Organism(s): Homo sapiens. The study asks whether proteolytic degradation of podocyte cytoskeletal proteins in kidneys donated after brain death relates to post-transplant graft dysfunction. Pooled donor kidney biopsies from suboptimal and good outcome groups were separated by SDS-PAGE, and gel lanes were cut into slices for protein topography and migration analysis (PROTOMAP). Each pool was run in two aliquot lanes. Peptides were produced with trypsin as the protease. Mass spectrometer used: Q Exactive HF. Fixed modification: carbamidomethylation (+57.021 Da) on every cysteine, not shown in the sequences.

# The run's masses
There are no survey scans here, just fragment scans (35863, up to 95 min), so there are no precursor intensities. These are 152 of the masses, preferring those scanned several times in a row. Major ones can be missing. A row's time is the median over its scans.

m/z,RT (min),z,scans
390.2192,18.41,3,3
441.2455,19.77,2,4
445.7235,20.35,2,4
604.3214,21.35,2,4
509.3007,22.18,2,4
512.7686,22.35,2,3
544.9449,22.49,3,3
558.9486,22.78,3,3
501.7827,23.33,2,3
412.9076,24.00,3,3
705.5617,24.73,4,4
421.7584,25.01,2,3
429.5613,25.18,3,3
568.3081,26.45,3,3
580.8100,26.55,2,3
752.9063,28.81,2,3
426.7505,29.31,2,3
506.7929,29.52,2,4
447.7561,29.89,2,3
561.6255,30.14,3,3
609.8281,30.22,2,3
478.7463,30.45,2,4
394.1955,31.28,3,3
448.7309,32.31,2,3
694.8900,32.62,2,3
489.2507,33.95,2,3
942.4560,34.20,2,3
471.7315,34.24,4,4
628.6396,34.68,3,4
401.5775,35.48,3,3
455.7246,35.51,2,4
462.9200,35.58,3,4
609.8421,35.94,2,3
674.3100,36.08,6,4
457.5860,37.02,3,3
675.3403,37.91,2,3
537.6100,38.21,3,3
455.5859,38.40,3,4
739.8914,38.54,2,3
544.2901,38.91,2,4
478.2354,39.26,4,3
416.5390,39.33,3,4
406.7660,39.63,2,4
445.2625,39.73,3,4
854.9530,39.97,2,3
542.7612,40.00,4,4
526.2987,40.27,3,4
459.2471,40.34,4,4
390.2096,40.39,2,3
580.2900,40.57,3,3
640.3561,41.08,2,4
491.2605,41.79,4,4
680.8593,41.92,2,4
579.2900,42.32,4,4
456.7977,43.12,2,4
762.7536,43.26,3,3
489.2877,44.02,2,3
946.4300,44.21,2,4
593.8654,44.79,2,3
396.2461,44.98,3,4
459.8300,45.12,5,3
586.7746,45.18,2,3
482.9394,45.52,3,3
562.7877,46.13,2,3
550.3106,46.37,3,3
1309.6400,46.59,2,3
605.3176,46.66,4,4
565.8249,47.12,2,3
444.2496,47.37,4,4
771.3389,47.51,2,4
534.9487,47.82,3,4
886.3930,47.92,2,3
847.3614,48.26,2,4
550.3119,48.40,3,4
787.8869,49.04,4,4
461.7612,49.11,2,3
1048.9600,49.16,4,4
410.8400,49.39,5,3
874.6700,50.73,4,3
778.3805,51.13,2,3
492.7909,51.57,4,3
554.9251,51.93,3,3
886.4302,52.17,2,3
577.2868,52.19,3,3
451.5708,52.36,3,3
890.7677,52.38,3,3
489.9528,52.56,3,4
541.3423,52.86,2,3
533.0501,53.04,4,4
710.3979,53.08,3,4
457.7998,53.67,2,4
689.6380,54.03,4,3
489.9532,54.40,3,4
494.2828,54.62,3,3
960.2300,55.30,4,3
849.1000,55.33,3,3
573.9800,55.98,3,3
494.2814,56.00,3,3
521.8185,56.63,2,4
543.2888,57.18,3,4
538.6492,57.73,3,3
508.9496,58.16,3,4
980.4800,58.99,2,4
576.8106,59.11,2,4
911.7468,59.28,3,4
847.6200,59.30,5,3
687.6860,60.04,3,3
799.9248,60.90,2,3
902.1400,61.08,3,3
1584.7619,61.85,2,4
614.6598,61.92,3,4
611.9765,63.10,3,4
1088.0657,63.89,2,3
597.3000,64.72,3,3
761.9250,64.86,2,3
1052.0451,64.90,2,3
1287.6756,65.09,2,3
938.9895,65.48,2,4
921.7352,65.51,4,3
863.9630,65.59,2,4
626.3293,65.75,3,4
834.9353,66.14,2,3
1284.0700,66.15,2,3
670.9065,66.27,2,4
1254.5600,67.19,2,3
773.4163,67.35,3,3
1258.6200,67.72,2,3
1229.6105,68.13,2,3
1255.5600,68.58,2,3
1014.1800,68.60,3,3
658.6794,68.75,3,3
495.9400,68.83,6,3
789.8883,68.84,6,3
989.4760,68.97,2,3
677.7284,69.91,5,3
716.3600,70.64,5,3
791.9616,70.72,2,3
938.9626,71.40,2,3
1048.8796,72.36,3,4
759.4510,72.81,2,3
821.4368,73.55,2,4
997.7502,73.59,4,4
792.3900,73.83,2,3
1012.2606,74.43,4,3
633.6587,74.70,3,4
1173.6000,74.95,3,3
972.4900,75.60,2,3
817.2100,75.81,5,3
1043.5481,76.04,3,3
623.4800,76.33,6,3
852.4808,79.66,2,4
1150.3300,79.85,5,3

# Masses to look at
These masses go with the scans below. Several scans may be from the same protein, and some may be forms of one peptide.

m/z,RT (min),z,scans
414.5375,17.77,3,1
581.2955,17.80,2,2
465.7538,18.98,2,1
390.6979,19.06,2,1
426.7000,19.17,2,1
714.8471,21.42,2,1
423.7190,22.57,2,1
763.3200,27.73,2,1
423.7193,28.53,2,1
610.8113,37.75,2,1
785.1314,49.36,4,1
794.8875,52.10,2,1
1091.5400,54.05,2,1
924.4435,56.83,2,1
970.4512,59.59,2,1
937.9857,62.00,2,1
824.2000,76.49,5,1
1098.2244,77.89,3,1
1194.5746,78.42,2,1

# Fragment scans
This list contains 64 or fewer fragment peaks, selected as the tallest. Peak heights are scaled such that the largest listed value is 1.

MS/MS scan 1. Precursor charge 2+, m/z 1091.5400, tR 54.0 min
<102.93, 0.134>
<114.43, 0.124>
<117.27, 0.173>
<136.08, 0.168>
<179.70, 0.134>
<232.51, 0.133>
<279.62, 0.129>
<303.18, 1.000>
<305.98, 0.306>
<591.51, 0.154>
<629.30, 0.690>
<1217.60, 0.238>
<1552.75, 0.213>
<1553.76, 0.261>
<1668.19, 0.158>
Peak assignments:
ion	m/z
y2 +QR	303.18
y5 +NPD	629.30
b13	1552.75
Y immonium	136.08
b13 M+1	1553.76
Candidate: AYYTLNVLRDDIDNPDQR via the M+1 peak
Estimated confidence: uncertain
Also possible: none found

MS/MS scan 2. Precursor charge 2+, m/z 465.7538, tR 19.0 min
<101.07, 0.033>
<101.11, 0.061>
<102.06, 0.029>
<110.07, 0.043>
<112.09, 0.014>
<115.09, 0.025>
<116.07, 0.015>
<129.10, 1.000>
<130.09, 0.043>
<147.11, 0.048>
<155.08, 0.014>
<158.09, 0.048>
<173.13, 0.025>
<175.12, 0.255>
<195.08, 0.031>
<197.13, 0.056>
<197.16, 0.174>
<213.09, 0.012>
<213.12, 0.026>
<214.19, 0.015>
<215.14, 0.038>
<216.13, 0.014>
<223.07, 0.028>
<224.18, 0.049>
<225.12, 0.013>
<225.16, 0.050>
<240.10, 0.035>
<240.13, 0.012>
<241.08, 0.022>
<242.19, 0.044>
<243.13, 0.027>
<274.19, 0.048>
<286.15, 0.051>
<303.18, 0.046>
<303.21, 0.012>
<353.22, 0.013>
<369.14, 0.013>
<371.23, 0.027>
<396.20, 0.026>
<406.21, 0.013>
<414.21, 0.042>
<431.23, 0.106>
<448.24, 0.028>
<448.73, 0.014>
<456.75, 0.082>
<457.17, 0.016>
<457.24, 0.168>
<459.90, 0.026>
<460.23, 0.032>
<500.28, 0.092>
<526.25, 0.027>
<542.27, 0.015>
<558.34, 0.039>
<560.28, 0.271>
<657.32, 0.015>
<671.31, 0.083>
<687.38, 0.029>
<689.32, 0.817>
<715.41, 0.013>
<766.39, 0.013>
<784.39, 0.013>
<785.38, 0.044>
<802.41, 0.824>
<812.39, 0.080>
Peak assignments:
ion	m/z
y1 +R	175.12
y2 +Q	303.18
y3 +Q	431.23
y4 +E	560.28
y5 +E	689.32
y6 +L	802.41
b2 +KL	242.19
b3 +E	371.23
y1-NH3	158.09
y2-NH3	286.15
y3-NH3	414.21
y4-H2O	542.27
y5-H2O	671.31
y6-H2O	784.39
y6-NH3	785.38
b2-H2O	224.18
b2-NH3	225.16
b3-H2O	353.22
a1	101.11
a2	214.19
precursor-H2O²⁺	456.75
precursor-NH3²⁺	457.24
internal-LE-CO	215.14
internal-LE-H2O	225.12
internal-LE	243.13
Q immonium	101.07
E immonium	102.06
R-NH3 immonium	112.09
Candidate: KLEEQQR
Estimated confidence: secure
Also possible: none found

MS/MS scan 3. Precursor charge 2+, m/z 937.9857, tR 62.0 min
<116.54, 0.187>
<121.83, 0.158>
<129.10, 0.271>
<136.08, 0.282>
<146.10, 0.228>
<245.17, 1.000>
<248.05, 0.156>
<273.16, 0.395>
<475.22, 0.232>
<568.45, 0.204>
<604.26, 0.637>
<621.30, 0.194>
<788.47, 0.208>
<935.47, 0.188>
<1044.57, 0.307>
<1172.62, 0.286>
Peak assignments:
ion	m/z
y7	788.47
y9 +QQ	1044.57
y10 +Q	1172.62
b2 +(+26.02)-VF	273.16
b4 +SD	475.22
b5 +E	604.26
a2	245.17
Candidate: (+26.02)-VFSDEVQQQAQLSTIR
Estimated confidence: uncertain
Also possible: none found

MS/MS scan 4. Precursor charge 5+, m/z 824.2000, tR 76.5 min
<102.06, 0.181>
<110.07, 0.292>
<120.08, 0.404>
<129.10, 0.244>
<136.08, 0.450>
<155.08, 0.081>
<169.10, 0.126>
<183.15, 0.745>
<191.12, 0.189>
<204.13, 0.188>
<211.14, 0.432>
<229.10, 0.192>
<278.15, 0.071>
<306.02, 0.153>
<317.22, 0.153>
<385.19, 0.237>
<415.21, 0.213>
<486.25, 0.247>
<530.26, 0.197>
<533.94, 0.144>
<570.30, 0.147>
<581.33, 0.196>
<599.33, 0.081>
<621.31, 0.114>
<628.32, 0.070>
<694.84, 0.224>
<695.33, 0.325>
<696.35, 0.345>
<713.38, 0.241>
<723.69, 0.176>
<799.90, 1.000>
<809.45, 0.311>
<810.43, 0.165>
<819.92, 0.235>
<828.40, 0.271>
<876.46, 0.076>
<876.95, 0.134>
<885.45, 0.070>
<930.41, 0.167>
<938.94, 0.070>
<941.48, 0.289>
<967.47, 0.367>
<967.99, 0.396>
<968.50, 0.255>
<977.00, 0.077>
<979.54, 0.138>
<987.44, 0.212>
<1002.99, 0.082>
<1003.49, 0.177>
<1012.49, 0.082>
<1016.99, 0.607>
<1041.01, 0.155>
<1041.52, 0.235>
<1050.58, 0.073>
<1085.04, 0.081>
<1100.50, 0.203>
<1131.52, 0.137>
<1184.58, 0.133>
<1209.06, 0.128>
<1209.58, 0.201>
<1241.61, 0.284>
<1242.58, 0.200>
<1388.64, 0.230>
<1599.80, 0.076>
Peak assignments:
ion	m/z
y2 +MK	278.15
y3 +H	415.21
y4 +A	486.25
y5 +I	599.33
y6 +N	713.38
y7 +D	828.40
b5	570.30
y1-H2O	129.10
y6-NH3	696.35
b20-H2O²⁺	1041.01
b20-NH3²⁺	1041.52
b23-H2O²⁺	1184.58
a2	191.12
internal-GVPM	385.19
E immonium	102.06
H immonium	110.07
F immonium	120.08
Y immonium	136.08
Candidate: AFITHGGTNGIYEAIYHGVPMVGVPM(+15.99)FADQPDNIAHMK via the M+2 peak
Estimated confidence: outside chance
Also possible: AFITHGGTNGIYEAIYHGVPM(+15.99)VGVPMFADQPDNIAHMK via the M+2 peak (outside chance); AFITHGGTN(+0.98)GIYEAIYHGVPM(+15.99)VGVPMFADQPDNIAHMK via the M+1 peak (outside chance)

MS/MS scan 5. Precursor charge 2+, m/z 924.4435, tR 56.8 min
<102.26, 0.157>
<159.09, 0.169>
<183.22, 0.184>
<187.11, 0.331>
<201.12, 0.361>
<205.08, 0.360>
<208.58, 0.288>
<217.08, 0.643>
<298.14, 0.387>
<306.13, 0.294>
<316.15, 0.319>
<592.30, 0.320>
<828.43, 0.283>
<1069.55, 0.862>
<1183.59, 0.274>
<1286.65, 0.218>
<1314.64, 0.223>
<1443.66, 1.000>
Peak assignments:
ion	m/z
y2 +DA	205.08
y3 +T	306.13
b3 +DVT	316.15
b7	828.43
b9 +LQ	1069.55
b10 +N	1183.59
b10²⁺	592.30
b11 +M	1314.64
b12 +E	1443.66
b3-H2O	298.14
a2	187.11
a11	1286.65
internal-VT	201.12
internal-TD	217.08
Candidate: DVTLENRLQNMEVTDA
Estimated confidence: secure
Also possible: none found

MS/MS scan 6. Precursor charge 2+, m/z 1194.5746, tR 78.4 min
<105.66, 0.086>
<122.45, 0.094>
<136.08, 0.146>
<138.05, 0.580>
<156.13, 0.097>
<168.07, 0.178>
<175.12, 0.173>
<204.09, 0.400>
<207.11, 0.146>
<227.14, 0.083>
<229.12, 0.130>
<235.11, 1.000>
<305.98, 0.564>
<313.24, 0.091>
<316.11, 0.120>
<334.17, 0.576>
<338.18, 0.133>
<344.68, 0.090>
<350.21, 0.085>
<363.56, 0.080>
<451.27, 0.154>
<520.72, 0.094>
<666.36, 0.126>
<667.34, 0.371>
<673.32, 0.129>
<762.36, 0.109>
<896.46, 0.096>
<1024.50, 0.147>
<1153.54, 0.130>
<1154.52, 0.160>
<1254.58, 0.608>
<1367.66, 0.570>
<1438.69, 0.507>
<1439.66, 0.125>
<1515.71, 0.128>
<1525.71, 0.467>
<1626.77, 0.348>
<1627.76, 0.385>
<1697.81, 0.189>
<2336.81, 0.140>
Peak assignments:
ion	m/z
y1 +R	175.12
y2 +Y	338.18
y3 +L	451.27
y5 +SE	667.34
y8 +EVE	1024.50
y9 +E	1153.54
y10 +T	1254.58
y11 +L	1367.66
y12 +A	1438.69
y13 +S	1525.71
y14 +T	1626.77
y15 +A	1697.81
b2 +YA	235.11
b3 +V	334.17
b7	762.36
b6-H2O	673.32
a2	207.11
internal-LD	229.12
internal-DEA	316.11
Y immonium	136.08
y14 M+1	1627.76
Candidate: YAVLDEATSALTEEVESELYR
Estimated confidence: secure
Also possible: none found

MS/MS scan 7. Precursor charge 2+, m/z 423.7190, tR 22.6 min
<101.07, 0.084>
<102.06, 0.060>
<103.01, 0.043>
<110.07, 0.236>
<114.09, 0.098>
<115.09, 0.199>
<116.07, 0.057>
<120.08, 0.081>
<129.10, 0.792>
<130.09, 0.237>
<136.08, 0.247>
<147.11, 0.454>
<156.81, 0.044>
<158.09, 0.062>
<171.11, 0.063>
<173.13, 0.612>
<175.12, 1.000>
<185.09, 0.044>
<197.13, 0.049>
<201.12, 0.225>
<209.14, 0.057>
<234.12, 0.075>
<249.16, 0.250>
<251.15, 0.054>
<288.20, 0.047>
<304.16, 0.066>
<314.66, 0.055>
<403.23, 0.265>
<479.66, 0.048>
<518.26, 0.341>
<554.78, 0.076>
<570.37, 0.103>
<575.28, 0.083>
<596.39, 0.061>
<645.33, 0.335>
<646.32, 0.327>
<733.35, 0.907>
Peak assignments:
ion	m/z
y1 +R	175.12
y2 +E	304.16
y3 +V	403.23
y4 +D	518.26
y5 +Q	646.32
y6 +S	733.35
b2 +IS	201.12
y1-NH3	158.09
y5-H2O²⁺	314.66
a2	173.13
Q immonium	101.07
E immonium	102.06
Candidate: ISQDVER
Estimated confidence: secure
Also possible: none found

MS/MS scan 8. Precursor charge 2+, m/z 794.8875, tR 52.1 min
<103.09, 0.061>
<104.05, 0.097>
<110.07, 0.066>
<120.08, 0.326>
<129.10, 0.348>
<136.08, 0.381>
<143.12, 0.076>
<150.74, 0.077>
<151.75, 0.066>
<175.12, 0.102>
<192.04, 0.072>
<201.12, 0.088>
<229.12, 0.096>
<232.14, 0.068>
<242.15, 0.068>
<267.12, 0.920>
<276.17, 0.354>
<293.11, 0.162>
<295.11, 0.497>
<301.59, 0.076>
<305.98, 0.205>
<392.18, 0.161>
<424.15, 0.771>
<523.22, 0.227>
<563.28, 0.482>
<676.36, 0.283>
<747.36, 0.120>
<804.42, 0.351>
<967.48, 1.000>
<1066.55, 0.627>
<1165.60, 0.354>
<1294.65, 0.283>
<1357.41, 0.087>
Peak assignments:
ion	m/z
y1 +R	175.12
y2 +T	276.17
y5 +GTE	563.28
y6 +I	676.36
y7 +Q	804.42
y8 +Y	967.48
y9 +V	1066.55
y10 +V	1165.60
y11 +E	1294.65
b2 +MY	295.11
b3 +E	424.15
b4 +V	523.22
a2	267.12
internal-EV-CO	201.12
internal-EV	229.12
internal-QI	242.15
internal-YE	293.11
internal-YEV	392.18
M immonium	104.05
Y immonium	136.08
Candidate: MYEVVYQIGTETR
Estimated confidence: secure
Also possible: none found

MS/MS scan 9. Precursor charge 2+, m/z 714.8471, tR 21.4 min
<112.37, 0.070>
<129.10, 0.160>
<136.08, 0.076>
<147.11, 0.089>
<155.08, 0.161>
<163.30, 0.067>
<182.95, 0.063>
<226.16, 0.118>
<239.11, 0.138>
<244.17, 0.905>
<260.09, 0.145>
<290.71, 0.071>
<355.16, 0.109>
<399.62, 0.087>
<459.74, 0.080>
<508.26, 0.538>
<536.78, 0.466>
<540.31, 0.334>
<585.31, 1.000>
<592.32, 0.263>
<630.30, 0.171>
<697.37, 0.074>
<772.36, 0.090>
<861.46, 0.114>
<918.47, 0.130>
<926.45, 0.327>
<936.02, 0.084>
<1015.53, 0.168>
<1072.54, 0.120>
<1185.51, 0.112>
Peak assignments:
ion	m/z
y1 +K	147.11
y2 +P	244.17
y5 +PAQ	540.31
y8 +PSH	861.46
y9 +G	918.47
y9²⁺	459.74
y10 +P	1015.53
y10²⁺	508.26
y11 +G	1072.54
y11²⁺	536.78
y12²⁺ +P	585.31
b3 +SGD	260.09
b13	1185.51
y1-H2O	129.10
y2-H2O	226.16
internal-PG	155.08
Candidate: SGDPGPGPSHPAQPK
Estimated confidence: secure
Also possible: none found

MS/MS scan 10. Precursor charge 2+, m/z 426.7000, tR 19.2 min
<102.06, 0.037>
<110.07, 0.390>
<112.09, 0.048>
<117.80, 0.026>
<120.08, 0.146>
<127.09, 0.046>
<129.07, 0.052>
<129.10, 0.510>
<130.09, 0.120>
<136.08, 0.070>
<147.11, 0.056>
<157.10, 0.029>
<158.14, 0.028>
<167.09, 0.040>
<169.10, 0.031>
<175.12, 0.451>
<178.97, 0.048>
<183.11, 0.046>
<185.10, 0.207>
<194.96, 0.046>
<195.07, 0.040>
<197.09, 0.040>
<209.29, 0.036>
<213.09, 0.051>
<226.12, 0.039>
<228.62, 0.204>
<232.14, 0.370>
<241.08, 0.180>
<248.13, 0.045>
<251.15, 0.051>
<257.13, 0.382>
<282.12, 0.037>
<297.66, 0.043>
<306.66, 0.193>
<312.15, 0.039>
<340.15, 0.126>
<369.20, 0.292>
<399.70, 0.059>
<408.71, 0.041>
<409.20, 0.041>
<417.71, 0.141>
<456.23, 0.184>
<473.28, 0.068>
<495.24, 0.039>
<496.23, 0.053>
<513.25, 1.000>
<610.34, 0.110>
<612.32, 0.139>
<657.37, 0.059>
Peak assignments:
ion	m/z
y1 +R	175.12
y2 +G	232.14
y3 +H	369.20
y4 +S	456.23
y4²⁺	228.62
y5 +G	513.25
y5²⁺	257.13
y6 +V	612.32
y6²⁺	306.66
b2 +(-17.03)-QE	241.08
b3 +V	340.15
y5-H2O	495.24
y5-NH3	496.23
y5-H2O²⁺	248.13
y6-H2O²⁺	297.66
a2	213.09
a3	312.15
internal-VG-CO	129.10
internal-VG	157.10
internal-GSH	282.12
E immonium	102.06
H immonium	110.07
R-NH3 immonium	112.09
Candidate: (-17.03)-QEVGSHGR
Estimated confidence: secure
Also possible: none found

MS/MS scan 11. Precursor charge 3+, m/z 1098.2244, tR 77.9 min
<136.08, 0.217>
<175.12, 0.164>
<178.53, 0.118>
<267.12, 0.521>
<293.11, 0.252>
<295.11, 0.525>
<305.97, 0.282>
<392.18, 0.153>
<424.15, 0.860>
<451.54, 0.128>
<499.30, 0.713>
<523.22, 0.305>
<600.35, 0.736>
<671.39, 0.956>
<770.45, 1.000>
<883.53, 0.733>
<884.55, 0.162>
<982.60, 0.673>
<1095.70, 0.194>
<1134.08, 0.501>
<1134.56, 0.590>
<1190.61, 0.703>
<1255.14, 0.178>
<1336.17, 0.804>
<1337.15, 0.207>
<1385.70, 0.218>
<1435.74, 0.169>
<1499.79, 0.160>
Compared with scan 8, the neutral mass is about 1703.89 Da heavier. Shared peaks include that scan's b2, b3, b4 and y1.
Peak assignments:
ion	m/z
y1 +R	175.12
y4 +PLN	499.30
y5 +T	600.35
y6 +A	671.39
y7 +V	770.45
y8 +L	883.53
y9 +V	982.60
y10 +I	1095.70
y20²⁺	1134.08
y21²⁺ +I	1190.61
y23²⁺ +YQ	1336.17
y24²⁺ +V	1385.70
y26²⁺ +EV	1499.79
b2 +MY	295.11
b3 +E	424.15
b4 +V	523.22
a2	267.12
internal-YE	293.11
internal-YEV	392.18
Y immonium	136.08
Candidate: MYEVVYQIGTETRSDFYDIVLVATPLNR
Estimated confidence: secure
Also possible: none found

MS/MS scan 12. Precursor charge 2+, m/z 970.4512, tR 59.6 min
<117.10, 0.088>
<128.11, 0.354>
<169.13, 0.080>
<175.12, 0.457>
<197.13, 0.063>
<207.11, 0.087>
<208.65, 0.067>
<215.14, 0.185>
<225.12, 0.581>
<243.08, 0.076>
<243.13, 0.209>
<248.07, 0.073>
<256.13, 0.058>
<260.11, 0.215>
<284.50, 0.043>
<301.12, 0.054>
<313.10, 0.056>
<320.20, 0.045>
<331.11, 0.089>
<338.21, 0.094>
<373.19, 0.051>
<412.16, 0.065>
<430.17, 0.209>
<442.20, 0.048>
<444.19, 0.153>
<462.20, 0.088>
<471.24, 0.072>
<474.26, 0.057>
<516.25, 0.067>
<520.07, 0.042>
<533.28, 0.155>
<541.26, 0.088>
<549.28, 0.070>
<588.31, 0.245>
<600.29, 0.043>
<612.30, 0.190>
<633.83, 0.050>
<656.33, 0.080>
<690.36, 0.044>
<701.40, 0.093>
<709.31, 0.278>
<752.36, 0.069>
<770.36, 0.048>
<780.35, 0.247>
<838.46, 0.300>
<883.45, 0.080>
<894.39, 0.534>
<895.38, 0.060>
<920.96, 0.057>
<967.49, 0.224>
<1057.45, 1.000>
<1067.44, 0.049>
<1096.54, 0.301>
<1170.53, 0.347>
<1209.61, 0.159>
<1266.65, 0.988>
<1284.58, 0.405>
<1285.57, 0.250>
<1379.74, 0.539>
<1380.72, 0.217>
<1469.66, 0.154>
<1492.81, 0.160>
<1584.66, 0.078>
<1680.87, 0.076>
Peak assignments:
ion	m/z
y1 +R	175.12
y4 +CTL	549.28
y5 +C	709.31
y6 +A	780.35
y7 +N	894.39
y8 +Y	1057.45
y9 +I	1170.53
y10 +N	1284.58
y12 +GQ	1469.66
b2 +(+42.01)-LS	243.13
b4 +LD	471.24
b6 +GQ	656.33
b7 +N	770.36
b8 +I	883.45
b2-H2O	225.12
b3-H2O	338.21
b7-H2O	752.36
a1	128.11
a2	215.14
internal-DGQ	301.12
Candidate: (+42.01)-LSLDGQNIYNACCTLR
Estimated confidence: probable
Also possible: none found

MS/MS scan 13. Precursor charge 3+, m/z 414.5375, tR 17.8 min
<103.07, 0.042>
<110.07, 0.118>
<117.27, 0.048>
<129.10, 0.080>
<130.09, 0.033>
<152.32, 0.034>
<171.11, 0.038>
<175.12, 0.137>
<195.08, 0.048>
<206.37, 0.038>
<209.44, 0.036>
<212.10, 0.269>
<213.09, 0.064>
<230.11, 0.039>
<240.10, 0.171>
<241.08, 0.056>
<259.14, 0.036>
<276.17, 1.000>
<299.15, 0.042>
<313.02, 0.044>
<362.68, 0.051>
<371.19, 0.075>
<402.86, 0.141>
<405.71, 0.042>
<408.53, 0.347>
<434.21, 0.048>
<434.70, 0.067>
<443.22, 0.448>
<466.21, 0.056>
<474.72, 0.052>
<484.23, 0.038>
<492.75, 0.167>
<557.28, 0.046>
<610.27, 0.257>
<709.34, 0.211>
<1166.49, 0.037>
Peak assignments:
ion	m/z
y1 +R	175.12
y2 +T	276.17
y6²⁺	371.19
y8²⁺ +GS	443.22
y9²⁺ +V	492.75
y10²⁺ +E	557.28
y2-NH3	259.14
y6-NH3²⁺	362.68
y8-H2O²⁺	434.21
y8-NH3²⁺	434.70
y9-NH3²⁺	484.23
b2-H2O	240.10
b2-NH3	241.08
a2	230.11
precursor-H2O³⁺	408.53
H immonium	110.07
Candidate: QEVGSHGRDTR
Estimated confidence: secure
Also possible: none found

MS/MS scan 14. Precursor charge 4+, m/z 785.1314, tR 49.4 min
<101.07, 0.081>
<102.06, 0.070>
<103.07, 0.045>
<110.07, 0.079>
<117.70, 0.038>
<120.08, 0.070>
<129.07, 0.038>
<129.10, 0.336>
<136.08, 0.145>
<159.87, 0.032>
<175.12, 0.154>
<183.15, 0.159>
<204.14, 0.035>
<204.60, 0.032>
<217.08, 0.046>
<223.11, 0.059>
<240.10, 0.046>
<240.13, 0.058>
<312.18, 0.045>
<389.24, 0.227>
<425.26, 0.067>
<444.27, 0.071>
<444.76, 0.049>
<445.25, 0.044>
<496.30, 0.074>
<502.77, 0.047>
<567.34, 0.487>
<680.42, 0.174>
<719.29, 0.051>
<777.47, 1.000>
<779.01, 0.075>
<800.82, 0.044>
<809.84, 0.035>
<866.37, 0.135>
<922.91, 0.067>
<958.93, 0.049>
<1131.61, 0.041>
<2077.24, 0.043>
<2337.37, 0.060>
Peak assignments:
ion	m/z
y1 +R	175.12
y2 +H	312.18
y3 +L	425.26
y4 +A	496.30
y5 +A	567.34
y6 +I	680.42
y7 +P	777.47
y7²⁺	389.24
b15²⁺	866.37
b16²⁺ +I	922.91
y8-NH3²⁺	444.76
b14-H2O²⁺	800.82
internal-SE	217.08
Q immonium	101.07
E immonium	102.06
H immonium	110.07
Y immonium	136.08
Candidate: GSEKSDDNSYDEKYLIATSEQPIAALHR
Estimated confidence: probable
Also possible: none found

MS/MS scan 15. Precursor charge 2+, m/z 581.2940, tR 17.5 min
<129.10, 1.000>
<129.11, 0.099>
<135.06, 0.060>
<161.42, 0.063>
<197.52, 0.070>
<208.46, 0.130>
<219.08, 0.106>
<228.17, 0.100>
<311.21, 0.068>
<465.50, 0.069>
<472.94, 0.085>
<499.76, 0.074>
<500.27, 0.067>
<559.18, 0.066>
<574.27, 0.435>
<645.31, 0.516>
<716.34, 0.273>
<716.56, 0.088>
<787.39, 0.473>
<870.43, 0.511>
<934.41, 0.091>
Peak assignments: no ion series assigned
Candidate: no confident match

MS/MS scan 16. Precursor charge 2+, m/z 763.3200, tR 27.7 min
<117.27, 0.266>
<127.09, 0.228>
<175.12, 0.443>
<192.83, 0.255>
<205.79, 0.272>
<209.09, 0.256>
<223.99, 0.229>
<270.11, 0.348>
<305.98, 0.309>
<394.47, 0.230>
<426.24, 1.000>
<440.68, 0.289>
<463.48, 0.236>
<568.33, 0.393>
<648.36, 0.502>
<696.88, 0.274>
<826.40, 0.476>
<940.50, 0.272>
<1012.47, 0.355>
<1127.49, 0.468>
Peak assignments:
ion	m/z
y1 +R	175.12
y4 +PGP	426.24
y6 +AA	568.33
y8 +EE	826.40
y10 +GE	1012.47
y11 +D	1127.49
b3 +GPD	270.11
a2	127.09
Candidate: GPDEDGEEEAAPGPR
Estimated confidence: probable
Also possible: none found

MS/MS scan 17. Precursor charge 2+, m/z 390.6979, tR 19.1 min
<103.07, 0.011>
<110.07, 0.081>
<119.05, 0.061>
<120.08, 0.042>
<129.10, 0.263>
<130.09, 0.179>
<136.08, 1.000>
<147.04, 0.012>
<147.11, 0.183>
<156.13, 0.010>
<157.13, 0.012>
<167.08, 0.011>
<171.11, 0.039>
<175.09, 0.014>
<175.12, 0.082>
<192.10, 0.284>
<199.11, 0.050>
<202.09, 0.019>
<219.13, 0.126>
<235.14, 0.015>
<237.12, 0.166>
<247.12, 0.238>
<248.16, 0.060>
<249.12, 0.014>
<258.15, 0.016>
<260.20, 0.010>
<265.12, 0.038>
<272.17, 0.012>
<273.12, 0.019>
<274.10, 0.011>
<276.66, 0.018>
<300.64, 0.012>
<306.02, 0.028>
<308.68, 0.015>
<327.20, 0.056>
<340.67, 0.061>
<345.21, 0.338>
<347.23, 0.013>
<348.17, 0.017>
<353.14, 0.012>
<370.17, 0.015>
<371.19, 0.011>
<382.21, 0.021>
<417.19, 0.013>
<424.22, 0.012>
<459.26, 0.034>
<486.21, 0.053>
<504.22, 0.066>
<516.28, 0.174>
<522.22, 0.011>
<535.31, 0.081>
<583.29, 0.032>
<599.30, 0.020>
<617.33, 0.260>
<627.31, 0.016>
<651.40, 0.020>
Peak assignments:
ion	m/z
y1 +K	147.11
y2 +T	248.16
y3 +P	345.21
y4 +N	459.26
y5 +G	516.28
y6 +T	617.33
b2 +YT	265.12
y1-H2O	129.10
y1-NH3	130.09
y3-H2O	327.20
a2	237.12
internal-PT-CO	171.11
internal-PT	199.11
internal-TGN	273.12
internal-TGNP	370.17
Y immonium	136.08
Candidate: YTGNPTK
Estimated confidence: secure
Also possible: none found

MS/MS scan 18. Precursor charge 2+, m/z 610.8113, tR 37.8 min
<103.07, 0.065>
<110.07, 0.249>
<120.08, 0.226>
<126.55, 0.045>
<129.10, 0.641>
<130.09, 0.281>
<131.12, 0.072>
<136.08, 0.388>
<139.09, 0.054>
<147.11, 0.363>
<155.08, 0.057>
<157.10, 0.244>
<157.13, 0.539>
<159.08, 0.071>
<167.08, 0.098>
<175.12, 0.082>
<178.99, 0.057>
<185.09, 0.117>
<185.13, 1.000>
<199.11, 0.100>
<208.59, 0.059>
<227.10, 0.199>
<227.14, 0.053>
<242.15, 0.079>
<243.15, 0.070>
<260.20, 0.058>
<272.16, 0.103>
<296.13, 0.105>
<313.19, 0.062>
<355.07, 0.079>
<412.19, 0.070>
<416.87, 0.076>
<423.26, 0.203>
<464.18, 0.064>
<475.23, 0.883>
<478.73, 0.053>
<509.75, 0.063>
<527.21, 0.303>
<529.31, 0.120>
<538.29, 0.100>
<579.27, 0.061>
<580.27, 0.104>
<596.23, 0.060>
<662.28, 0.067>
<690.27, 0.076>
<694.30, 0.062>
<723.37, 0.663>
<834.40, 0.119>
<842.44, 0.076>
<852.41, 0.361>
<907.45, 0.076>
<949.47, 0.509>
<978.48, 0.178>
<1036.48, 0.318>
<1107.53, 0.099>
Peak assignments:
ion	m/z
y1 +K	147.11
y2 +L	260.20
y3 +Y	423.26
y4 +D	538.29
y6 +GQ	723.37
y7 +E	852.41
y8 +P	949.47
y8²⁺	475.23
y9 +S	1036.48
y10 +A	1107.53
b2 +IA	185.13
b3 +S	272.16
y1-H2O	129.10
y1-NH3	130.09
y7-H2O	834.40
y9-H2O²⁺	509.75
a2	157.13
internal-SP-CO	157.10
internal-AS	159.08
internal-SP-H2O	167.08
internal-SP	185.09
internal-PE-CO	199.11
internal-PE	227.10
internal-GQDY	464.18
internal-PEGQD	527.21
internal-PEGQDY	690.27
Y immonium	136.08
Candidate: IASPEGQDYLK
Estimated confidence: secure
Also possible: none found

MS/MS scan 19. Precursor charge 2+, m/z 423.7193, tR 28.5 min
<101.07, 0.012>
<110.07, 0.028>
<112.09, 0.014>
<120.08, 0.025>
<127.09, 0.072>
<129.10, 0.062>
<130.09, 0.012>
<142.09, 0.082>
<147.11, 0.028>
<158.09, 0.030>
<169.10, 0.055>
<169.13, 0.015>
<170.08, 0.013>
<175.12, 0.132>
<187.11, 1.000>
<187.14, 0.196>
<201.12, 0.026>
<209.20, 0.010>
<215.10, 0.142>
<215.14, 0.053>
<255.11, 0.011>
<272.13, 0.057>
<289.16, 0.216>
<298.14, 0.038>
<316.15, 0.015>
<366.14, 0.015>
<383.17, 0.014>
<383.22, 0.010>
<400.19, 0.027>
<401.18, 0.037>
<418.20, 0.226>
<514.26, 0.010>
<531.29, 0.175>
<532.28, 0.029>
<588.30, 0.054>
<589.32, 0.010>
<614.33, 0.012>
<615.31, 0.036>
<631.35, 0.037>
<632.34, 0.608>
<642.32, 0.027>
Peak assignments:
ion	m/z
y1 +R	175.12
y2 +N	289.16
y3 +E	418.20
y4 +L	531.29
y5 +T	632.34
b2 +DV	215.10
b3 +T	316.15
y1-NH3	158.09
y2-NH3	272.13
y3-H2O	400.19
y3-NH3	401.18
y4-NH3	514.26
y5-H2O	614.33
y5-NH3	615.31
b3-H2O	298.14
a2	187.11
internal-TL-CO	187.14
internal-VT	201.12
internal-TL	215.14
R-NH3 immonium	112.09
Candidate: DVTLENR
Estimated confidence: secure
Also possible: none found

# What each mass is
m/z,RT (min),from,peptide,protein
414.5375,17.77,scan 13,QEVGSHGRDTR,SARS1
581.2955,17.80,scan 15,unlabelled,-
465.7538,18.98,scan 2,KLEEQQR,NUCB1 (or a close relative)
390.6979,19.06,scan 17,YTGNPTK,PCYOX1
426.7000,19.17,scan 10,(-17.03)-QEVGSHGR,SARS1
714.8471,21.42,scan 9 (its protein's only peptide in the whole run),SGDPGPGPSHPAQPK,PROSER2 (rests on one peptide)
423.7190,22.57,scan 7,ISQDVER,ABCD4
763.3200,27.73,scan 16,GPDEDGEEEAAPGPR,TTYH3
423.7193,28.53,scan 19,DVTLENR,SARS1
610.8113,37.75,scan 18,IASPEGQDYLK,RTCB
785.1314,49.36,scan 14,GSEKSDDNSYDEKYLIATSEQPIAALHR,SARS1
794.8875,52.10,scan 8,MYEVVYQIGTETR,PCYOX1
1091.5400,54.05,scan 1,AYYTLNVLRDDIDNPDQR via the M+1 peak (uncertain),"ABCD4, if the peptide is right"
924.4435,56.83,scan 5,DVTLENRLQNMEVTDA,SARS1
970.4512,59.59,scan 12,(+42.01)-LSLDGQNIYNACCTLR,PTBP1
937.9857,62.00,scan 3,(+26.02)-VFSDEVQQQAQLSTIR (only a guess),"EIF3L, if the peptide is right"
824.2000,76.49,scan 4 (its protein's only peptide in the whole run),AFITHGGTNGIYEAIYHGVPMVGVPM(+15.99)FADQPDNIAHMK via the M+2 peak (only a guess),"UGT2A2 (or a close relative), if the peptide is right (rests on one peptide)"
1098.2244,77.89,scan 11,MYEVVYQIGTETRSDFYDIVLVATPLNR,PCYOX1
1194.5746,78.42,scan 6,YAVLDEATSALTEEVESELYR,ABCD4

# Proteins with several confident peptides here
- Scans 5, 10, 13, 14 and 19: 5 peptides of Serine--tRNA ligase, cytoplasmic (SARS1, P49591). These scans cover residues 254-281, 303-313 and 499-514 of its 514 residues.
- Scans 6 and 7: 2 peptides of Lysosomal cobalamin transporter ABCD4 (ABCD4, O14678). These scans cover residues 146-152 and 544-564 of its 606 residues. Scan 1 may belong here too.
- Scans 8, 11 and 17: 3 peptides of Prenylcysteine oxidase 1 (PCYOX1, Q9UHG3). These scans cover residues 285-319 of its 505 residues.